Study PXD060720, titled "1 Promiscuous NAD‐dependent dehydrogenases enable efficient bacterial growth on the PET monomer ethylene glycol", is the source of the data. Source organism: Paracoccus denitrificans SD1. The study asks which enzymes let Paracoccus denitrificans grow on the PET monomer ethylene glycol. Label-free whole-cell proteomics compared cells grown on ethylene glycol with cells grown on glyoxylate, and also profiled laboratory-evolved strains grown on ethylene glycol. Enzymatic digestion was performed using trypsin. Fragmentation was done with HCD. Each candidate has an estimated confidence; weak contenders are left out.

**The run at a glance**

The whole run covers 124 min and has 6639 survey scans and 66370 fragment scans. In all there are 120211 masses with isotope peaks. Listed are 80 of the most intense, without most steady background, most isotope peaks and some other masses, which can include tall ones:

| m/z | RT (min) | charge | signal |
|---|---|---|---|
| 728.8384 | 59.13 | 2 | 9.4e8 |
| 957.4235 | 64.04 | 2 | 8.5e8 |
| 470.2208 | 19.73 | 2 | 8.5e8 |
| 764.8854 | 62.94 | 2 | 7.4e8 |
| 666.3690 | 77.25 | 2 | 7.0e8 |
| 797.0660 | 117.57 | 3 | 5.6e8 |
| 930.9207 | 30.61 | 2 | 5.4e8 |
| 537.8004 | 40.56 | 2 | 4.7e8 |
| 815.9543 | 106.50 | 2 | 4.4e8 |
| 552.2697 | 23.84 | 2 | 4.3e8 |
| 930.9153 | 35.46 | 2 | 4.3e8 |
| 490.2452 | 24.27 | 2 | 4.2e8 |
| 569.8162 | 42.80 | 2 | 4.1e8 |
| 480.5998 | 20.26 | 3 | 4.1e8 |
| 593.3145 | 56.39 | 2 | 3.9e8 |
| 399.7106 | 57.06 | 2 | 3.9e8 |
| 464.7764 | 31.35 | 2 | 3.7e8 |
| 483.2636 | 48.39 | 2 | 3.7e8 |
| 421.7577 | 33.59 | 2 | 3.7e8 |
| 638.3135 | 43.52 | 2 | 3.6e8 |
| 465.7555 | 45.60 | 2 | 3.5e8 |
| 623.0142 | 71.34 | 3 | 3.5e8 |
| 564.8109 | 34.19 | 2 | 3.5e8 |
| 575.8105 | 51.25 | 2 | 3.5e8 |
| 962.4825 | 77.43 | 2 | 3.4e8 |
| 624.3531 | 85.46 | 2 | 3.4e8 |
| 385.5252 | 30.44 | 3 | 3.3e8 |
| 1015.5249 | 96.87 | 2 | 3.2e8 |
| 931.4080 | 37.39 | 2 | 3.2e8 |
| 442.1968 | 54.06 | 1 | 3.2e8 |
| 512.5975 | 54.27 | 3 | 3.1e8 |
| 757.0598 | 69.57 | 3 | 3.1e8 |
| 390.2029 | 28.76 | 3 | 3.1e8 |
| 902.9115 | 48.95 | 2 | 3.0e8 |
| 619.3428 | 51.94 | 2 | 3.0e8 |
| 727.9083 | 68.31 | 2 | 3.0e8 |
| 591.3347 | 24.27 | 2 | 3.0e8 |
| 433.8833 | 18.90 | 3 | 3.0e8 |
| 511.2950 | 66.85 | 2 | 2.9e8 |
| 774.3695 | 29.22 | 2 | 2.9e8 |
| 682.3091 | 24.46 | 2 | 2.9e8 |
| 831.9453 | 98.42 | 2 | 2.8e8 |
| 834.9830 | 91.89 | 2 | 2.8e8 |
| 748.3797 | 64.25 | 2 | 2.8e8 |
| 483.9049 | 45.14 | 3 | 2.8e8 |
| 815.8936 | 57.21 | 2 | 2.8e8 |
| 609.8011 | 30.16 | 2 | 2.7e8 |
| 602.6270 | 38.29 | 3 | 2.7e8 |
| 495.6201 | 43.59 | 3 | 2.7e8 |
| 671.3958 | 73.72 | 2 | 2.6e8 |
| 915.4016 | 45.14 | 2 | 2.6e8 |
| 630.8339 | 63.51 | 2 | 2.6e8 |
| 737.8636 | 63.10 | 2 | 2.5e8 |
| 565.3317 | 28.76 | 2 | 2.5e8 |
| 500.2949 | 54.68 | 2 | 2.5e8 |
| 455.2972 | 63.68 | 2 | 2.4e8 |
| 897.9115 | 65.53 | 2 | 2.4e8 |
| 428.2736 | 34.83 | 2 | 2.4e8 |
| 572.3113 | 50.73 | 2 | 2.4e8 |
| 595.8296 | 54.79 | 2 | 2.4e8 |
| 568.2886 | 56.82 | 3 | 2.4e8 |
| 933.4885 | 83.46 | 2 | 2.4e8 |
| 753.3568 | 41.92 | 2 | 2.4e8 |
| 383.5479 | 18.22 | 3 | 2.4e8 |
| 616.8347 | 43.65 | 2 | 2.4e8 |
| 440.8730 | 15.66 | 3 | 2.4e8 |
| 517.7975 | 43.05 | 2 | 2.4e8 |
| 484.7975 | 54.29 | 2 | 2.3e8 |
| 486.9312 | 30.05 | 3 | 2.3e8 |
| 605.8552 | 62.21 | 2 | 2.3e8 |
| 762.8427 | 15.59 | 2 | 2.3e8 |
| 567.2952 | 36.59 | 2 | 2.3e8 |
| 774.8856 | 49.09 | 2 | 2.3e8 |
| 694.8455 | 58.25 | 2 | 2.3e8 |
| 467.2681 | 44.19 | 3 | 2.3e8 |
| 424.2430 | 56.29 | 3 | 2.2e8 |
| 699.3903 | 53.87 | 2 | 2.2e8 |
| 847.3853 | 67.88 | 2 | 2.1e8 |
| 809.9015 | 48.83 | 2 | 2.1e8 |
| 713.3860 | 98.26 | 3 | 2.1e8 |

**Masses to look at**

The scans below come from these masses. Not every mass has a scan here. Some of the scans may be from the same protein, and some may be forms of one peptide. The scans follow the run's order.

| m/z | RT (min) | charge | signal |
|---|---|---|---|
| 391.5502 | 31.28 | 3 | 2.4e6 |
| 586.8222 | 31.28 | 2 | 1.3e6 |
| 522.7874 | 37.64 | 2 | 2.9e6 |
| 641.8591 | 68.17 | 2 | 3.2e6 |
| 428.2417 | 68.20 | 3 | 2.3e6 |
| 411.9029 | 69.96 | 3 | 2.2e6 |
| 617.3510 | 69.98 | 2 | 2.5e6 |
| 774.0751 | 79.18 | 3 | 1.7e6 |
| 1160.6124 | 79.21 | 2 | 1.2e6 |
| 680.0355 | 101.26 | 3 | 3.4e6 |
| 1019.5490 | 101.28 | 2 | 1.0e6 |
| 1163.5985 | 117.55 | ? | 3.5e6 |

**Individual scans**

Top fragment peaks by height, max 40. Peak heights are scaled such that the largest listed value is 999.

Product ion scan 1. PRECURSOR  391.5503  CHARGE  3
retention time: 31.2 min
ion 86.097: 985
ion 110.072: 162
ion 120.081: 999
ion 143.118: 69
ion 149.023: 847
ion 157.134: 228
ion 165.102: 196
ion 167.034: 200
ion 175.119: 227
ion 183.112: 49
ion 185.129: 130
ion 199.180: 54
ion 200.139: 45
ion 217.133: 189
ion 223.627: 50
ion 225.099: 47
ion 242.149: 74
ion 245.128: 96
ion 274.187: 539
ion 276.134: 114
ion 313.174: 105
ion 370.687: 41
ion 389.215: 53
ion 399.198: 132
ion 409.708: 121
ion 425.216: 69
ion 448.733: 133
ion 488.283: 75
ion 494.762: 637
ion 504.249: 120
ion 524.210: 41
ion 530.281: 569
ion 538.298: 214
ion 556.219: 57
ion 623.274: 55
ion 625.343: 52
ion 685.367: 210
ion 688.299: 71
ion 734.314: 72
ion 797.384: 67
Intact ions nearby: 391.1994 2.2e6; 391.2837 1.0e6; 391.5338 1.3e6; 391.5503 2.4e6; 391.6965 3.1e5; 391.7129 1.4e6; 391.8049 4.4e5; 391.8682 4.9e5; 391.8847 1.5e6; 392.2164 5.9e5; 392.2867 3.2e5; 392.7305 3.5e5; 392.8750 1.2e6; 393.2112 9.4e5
Fragment matches: 86.097 is L/I immonium | 494.762 is y9²⁺ | 530.281 is y10²⁺ | 157.134 is a2 | 175.119 is y1 | 185.129 is b2 | 409.708 is y7²⁺ | 242.149 is b3 | 688.299 is y6-NH3 | 223.627 is y3²⁺
Hits:
* LAGLLGSDRDR (prob. 0.99)
Protein: Biopolymer transporter ExbB (Pden_1405, A1B1W2)

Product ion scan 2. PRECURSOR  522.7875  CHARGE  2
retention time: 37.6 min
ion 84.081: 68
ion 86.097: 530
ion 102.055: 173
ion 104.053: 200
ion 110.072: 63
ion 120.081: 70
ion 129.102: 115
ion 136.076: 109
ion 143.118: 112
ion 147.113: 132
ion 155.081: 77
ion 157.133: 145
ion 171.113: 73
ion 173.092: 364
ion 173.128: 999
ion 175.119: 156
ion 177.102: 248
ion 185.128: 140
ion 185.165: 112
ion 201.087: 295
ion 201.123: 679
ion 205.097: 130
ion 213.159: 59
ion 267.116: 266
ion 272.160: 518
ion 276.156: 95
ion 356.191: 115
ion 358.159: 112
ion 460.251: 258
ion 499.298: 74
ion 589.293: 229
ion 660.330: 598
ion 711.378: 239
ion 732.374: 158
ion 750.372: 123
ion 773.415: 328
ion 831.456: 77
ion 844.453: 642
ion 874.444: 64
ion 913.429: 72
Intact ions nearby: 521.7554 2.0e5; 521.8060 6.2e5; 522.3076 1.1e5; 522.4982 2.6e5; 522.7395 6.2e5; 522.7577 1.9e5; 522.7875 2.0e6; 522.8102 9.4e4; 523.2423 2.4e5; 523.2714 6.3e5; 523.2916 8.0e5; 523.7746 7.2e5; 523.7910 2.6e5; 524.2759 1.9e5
Fragment matches: 173.128 is a2 | 201.123 is b2 | 844.453 is y8 | 660.330 is y6 | 86.097 is L/I immonium | 272.160 is b3 | 173.092 is internal AE-CO | 773.415 is y7 | 201.087 is internal AE | 460.251 is y4 | 589.293 is y5 | 102.055 is E immonium | 175.119 is y1 | 157.133 is internal LA-CO | 185.128 is internal LA
Hits:
* SLALAEGVER (prob. 0.99)
Protein: Biopolymer transporter ExbB (Pden_1405, A1B1W2)

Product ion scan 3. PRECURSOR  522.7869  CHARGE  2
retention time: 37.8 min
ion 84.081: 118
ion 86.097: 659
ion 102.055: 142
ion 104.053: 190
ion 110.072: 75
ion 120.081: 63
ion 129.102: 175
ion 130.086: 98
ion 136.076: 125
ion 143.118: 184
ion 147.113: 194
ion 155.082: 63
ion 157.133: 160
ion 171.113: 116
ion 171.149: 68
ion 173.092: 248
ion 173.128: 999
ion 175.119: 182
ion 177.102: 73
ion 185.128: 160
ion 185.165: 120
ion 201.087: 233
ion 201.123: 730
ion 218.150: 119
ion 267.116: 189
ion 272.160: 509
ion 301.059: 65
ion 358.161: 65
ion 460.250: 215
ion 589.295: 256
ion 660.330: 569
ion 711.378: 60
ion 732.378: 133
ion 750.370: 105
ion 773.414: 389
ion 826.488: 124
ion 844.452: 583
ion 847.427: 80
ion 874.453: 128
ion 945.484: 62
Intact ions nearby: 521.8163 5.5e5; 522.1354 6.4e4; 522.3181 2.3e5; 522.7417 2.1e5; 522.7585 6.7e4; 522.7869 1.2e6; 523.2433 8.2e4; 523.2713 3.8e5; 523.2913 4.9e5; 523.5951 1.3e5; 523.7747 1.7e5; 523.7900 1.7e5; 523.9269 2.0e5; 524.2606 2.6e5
Same precursor as scan 2 and at about the same time. Shared peaks include that scan's b2, b3, y1, y4, y5, y6, y7 and y8.
Fragment matches: 173.128 is a2 | 201.123 is b2 | 86.097 is L/I immonium | 844.452 is y8 | 660.330 is y6 | 272.160 is b3 | 773.414 is y7 | 589.295 is y5 | 173.092 is internal AE-CO | 201.087 is internal AE | 460.250 is y4 | 175.119 is y1 | 157.133 is internal LA-CO | 185.128 is internal LA | 102.055 is E immonium
Hits:
* SLALAEGVER (prob. 0.99)
Protein: Biopolymer transporter ExbB (Pden_1405, A1B1W2)

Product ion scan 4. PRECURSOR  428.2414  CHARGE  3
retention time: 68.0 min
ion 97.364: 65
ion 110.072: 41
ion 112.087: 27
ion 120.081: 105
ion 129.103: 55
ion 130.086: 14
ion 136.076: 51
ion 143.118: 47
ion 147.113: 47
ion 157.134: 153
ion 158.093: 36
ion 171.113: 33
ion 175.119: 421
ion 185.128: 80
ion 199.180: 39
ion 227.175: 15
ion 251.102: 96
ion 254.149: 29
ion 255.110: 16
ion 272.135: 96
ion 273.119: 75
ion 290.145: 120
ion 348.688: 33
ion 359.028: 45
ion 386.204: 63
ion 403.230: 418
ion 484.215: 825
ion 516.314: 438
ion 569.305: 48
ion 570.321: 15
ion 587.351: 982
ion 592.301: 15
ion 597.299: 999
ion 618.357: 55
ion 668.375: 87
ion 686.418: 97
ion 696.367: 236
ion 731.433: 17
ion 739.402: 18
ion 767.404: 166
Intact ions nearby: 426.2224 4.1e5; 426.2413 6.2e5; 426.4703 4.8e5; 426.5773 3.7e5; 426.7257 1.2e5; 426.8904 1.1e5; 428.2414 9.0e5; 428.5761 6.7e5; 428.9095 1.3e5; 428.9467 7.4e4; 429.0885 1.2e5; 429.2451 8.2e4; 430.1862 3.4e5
Fragment matches: 597.299 is b5 | 587.351 is y5 | 484.215 is b4 | 516.314 is y4 | 175.119 is y1 | 403.230 is y3 | 696.367 is b6 | 767.404 is b7 | 157.134 is internal AL-CO | 290.145 is y2 | 686.418 is y6 | 272.135 is b2 | 668.375 is a6 | 185.128 is internal AL | 273.119 is y2-NH3 | 386.204 is y3-NH3 | 569.305 is a5 | 143.118 is internal VA-CO | 199.180 is internal LL-CO | 158.093 is y1-NH3 | 348.688 is b6²⁺ | 171.113 is internal VA | 112.087 is R-NH3 immonium | 255.110 is b2-NH3 | 227.175 is internal LL | 570.321 is y5-NH3
Hits:
* RDPDLVALLDR (prob. 0.99)
Protein: Biopolymer transporter ExbB (Pden_1405, A1B1W2)

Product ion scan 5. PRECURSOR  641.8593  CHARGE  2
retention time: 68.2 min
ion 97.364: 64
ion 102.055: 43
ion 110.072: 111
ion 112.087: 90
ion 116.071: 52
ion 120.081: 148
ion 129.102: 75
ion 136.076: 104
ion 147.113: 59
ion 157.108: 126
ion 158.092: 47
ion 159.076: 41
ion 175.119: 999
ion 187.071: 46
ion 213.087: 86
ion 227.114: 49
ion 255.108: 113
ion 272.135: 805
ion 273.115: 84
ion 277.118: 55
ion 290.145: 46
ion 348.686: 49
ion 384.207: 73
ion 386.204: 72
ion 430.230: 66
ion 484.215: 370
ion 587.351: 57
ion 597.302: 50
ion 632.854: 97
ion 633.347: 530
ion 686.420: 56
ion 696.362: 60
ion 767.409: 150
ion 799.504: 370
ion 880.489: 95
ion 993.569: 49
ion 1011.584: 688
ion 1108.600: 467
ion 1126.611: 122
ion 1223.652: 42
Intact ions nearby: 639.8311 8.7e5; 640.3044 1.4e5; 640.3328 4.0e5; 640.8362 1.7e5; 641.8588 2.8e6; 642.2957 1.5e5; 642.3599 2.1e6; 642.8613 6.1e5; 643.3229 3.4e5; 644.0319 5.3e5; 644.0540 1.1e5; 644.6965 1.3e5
Same neutral mass as scan 4, in a different charge state and at about the same time. The peaks in common include scan 4's b5, b6, b6²⁺, b7, y1, y2, y5 and y6.
Fragment matches: 175.119 is y1 | 272.135 is b2 | 1011.584 is y9 | 633.347 is prec-NH3²⁺ | 1108.600 is b10 | 484.215 is b4 | 799.504 is y7 | 767.409 is b7 | 157.108 is y1-H2O | 1126.611 is y10 | 255.108 is b2-NH3 | 632.854 is prec-H2O²⁺ | 880.489 is b8 | 112.087 is R-NH3 immonium | 213.087 is internal DP | 384.207 is b7²⁺ | 386.204 is y3-NH3 | 696.362 is b6 | 587.351 is y5 | 686.420 is y6 | 597.302 is b5 | 348.686 is b6²⁺ | 993.569 is b9 | 158.092 is y1-NH3 | 290.145 is y2
Hits:
* RDPDLVALLDR (prob. 0.99)
Protein: Biopolymer transporter ExbB (Pden_1405, A1B1W2)

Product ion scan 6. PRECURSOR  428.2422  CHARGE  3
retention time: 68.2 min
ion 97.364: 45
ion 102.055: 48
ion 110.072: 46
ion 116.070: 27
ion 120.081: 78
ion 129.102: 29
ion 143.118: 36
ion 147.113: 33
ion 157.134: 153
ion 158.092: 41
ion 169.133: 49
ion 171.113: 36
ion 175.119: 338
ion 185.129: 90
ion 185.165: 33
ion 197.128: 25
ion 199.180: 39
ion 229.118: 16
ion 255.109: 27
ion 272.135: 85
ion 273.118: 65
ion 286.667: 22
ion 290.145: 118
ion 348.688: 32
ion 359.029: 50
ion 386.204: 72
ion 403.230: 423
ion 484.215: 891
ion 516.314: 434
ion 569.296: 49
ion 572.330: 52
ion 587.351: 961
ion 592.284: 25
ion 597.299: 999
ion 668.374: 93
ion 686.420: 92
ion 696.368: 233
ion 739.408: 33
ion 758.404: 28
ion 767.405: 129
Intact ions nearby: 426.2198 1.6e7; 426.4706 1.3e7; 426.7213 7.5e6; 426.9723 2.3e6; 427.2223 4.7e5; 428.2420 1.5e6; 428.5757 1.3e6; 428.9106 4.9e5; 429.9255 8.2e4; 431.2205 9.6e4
Same neutral mass as scan 5, in a different charge state and at about the same time. The peaks in common include scan 5's b5, b6, b6²⁺, b7, y1, y2, y5 and y6.
Fragment matches: 597.299 is b5 | 587.351 is y5 | 484.215 is b4 | 516.314 is y4 | 403.230 is y3 | 175.119 is y1 | 696.368 is b6 | 157.134 is internal AL-CO | 767.405 is b7 | 290.145 is y2 | 668.374 is a6 | 686.420 is y6 | 185.129 is internal AL | 272.135 is b2 | 386.204 is y3-NH3 | 273.118 is y2-NH3 | 158.092 is y1-NH3 | 171.113 is internal VA | 143.118 is internal VA-CO | 739.408 is a7 | 348.688 is b6²⁺ | 255.109 is b2-NH3 | 229.118 is internal DL
Hits:
* RDPDLVALLDR (prob. 0.99)
Protein: Biopolymer transporter ExbB (Pden_1405, A1B1W2)

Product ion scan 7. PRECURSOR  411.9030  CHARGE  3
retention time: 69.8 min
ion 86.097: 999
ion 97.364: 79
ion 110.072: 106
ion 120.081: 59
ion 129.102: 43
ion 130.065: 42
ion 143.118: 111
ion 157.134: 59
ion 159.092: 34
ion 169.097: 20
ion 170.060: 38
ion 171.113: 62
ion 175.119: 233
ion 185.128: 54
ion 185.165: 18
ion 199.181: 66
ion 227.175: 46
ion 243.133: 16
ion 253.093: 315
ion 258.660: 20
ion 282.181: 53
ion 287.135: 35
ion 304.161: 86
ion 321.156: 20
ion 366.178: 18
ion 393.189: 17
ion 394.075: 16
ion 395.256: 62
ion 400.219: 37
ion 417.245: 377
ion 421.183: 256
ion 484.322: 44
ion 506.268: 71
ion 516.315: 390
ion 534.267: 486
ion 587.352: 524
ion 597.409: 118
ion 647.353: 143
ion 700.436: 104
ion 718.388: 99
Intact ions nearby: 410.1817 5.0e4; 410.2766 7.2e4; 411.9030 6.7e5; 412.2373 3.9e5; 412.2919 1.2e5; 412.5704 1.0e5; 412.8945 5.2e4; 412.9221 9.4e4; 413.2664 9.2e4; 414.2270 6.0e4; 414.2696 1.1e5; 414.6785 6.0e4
Fragment matches: 86.097 is L/I immonium | 587.352 is y5 | 534.267 is b5 | 516.315 is y4 | 417.245 is y3 | 253.093 is b2 | 421.183 is b4 | 175.119 is y1 | 647.353 is b6 | 143.118 is internal AV-CO | 110.072 is H immonium | 700.436 is y6 | 718.388 is b7 | 304.161 is y2 | 506.268 is a5 | 199.181 is internal LL-CO | 171.113 is internal AV | 157.134 is internal AL-CO | 185.128 is internal AL | 282.181 is internal PAL | 227.175 is internal LL | 400.219 is y3-NH3 | 287.135 is y2-NH3 | 258.660 is y4²⁺ | 169.097 is internal PA | 393.189 is a4 | 243.133 is internal LE
Hits:
* HDPALLAVLER (prob. 0.99)
Protein: Biopolymer transporter ExbB (Pden_1405, A1B1W2)

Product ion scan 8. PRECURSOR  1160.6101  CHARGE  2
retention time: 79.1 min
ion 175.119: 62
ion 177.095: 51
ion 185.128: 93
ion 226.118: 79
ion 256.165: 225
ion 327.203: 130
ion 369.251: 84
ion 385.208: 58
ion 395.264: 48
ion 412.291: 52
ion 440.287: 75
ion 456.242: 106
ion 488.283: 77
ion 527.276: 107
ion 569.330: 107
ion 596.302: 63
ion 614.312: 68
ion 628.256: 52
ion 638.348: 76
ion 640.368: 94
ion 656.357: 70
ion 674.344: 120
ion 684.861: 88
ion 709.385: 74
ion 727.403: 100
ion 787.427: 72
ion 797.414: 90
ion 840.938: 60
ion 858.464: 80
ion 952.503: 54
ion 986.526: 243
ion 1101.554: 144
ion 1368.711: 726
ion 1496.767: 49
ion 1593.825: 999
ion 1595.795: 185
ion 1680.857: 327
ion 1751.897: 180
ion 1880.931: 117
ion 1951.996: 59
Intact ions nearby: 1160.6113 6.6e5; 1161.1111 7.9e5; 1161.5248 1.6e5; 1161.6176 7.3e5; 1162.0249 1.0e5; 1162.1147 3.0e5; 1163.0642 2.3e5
Fragment matches: 1593.825 is y16 | 1368.711 is y14 | 1680.857 is y17 | 986.526 is y10 | 256.165 is b3 | 1751.897 is y18 | 1101.554 is y11 | 327.203 is internal AALA | 674.344 is y6 | 1880.931 is y19 | 569.330 is b6 | 727.403 is b8 | 640.368 is b7 | 185.128 is b2 | 797.414 is y16²⁺ | 684.861 is y14²⁺ | 369.251 is b4 | 858.464 is y8 | 226.118 is internal PQ | 488.283 is y4 | 440.287 is b5 | 709.385 is b8-H2O | 787.427 is y7 | 175.119 is y1 | 840.938 is y17²⁺ | 1951.996 is y20 | 385.208 is internal ALAE | 952.503 is b10 | 412.291 is a5 | 1496.767 is y15
Hits:
* LAALAEASPQPGIDGAALGEALER (prob. 0.99)
Protein: Biopolymer transporter ExbB (Pden_1405, A1B1W2)

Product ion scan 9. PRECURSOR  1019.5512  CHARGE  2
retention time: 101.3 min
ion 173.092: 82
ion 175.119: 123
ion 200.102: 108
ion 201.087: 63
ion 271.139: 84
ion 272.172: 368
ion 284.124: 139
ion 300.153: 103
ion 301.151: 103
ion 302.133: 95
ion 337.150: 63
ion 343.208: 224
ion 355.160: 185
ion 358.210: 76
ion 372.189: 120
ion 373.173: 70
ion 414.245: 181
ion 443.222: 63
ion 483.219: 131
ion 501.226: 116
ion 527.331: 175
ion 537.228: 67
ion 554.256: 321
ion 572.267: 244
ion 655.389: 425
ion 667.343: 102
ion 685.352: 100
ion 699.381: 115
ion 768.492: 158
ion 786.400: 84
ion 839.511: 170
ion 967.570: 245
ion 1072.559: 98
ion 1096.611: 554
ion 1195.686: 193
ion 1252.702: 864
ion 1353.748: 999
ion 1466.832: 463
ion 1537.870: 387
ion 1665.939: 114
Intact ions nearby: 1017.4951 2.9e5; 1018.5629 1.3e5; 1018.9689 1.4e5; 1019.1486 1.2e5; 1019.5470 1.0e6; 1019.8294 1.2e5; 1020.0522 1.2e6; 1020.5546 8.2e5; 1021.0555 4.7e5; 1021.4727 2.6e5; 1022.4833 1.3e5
Fragment matches: 1353.748 is y14 | 1252.702 is y13 | 1096.611 is y11 | 1466.832 is y15 | 655.389 is y7 | 1537.870 is y16 | 272.172 is y2 | 554.256 is b6-H2O | 967.570 is y10 | 572.267 is b6 | 343.208 is y3 | 1195.686 is y12 | 355.160 is b4-H2O | 414.245 is y4 | 527.331 is y5 | 839.511 is y9 | 284.124 is b3-H2O | 483.219 is b5-H2O | 175.119 is y1 | 372.189 is internal ATAQ | 501.226 is b5 | 1665.939 is y17 | 200.102 is internal AQ | 301.151 is internal TAQ | 667.343 is b7-H2O | 685.352 is b7 | 302.133 is b3 | 786.400 is b8 | 271.139 is internal AQA | 173.092 is a2 | 373.173 is b4 | 201.087 is b2
Hits:
* EATAQALTGVEQAIGALAAPR (prob. 0.99)
Protein: Biopolymer transporter ExbB (Pden_1405, A1B1W2)

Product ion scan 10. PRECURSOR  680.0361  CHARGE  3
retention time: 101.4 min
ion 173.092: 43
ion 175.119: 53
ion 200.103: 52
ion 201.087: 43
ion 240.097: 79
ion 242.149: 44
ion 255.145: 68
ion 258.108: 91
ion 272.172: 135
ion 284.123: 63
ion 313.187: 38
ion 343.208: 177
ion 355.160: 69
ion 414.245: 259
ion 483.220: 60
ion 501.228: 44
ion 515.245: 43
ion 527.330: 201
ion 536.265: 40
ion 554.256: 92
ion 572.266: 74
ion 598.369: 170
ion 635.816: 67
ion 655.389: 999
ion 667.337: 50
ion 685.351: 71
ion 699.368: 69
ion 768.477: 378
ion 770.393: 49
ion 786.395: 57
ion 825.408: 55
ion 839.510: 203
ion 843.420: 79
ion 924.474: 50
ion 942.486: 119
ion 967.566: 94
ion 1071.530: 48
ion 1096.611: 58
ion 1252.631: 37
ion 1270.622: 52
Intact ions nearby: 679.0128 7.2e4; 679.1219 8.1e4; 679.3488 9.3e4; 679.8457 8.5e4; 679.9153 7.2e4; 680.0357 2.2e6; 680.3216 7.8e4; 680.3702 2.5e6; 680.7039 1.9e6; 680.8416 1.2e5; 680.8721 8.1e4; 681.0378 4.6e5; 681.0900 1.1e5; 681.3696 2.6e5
Same neutral mass as scan 9, in a different charge state and at about the same time. Shared peaks include that scan's y2, y3, y4, y5, y7, y9, y10 and y11.
Fragment matches: 655.389 is y7 | 768.477 is y8 | 414.245 is y4 | 839.510 is y9 | 527.330 is y5 | 343.208 is y3 | 598.369 is y6 | 272.172 is y2 | 942.486 is b10 | 967.566 is y10 | 554.256 is b6-H2O | 258.108 is internal EQ | 843.420 is b9 | 240.097 is internal EQ-H2O | 572.266 is b6 | 685.351 is b7 | 355.160 is b4-H2O | 255.145 is y2-NH3 | 284.123 is b3-H2O | 483.220 is b5-H2O | 1096.611 is y11 | 786.395 is b8 | 825.408 is b9-H2O | 175.119 is y1 | 1270.622 is b13 | 200.103 is internal AQ | 667.337 is b7-H2O | 924.474 is b10-H2O | 1071.530 is b11 | 242.149 is internal AIG | 501.228 is b5 | 201.087 is b2 | 173.092 is a2 | 313.187 is internal QAL
Hits:
* EATAQALTGVEQAIGALAAPR (prob. 0.99)
Protein: Biopolymer transporter ExbB (Pden_1405, A1B1W2)

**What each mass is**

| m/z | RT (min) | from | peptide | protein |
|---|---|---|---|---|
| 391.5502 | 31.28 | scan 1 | LAGLLGSDRDR | Biopolymer transporter ExbB (A1B1W2) |
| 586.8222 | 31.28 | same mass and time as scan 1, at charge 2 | LAGLLGSDRDR | Biopolymer transporter ExbB (A1B1W2) |
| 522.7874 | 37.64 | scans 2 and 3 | SLALAEGVER | Biopolymer transporter ExbB (A1B1W2) |
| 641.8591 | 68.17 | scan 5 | RDPDLVALLDR | Biopolymer transporter ExbB (A1B1W2) |
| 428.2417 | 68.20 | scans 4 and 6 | RDPDLVALLDR | Biopolymer transporter ExbB (A1B1W2) |
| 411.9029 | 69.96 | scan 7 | HDPALLAVLER | Biopolymer transporter ExbB (A1B1W2) |
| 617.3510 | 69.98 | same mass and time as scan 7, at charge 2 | HDPALLAVLER | Biopolymer transporter ExbB (A1B1W2) |
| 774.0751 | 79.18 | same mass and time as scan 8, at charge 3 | LAALAEASPQPGIDGAALGEALER | Biopolymer transporter ExbB (A1B1W2) |
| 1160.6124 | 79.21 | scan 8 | LAALAEASPQPGIDGAALGEALER | Biopolymer transporter ExbB (A1B1W2) |
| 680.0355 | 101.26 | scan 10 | EATAQALTGVEQAIGALAAPR | Biopolymer transporter ExbB (A1B1W2) |
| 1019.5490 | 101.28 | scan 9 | EATAQALTGVEQAIGALAAPR | Biopolymer transporter ExbB (A1B1W2) |
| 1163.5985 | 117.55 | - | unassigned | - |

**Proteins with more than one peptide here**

- Scans 1, 2, 3, 4, 5, 6, 7, 8, 9 and 10: 6 peptides of Biopolymer transporter ExbB (Pden_1405, A1B1W2). These scans cover residues 355-375, 385-416, 423-433 and 441-464 of its 569 residues.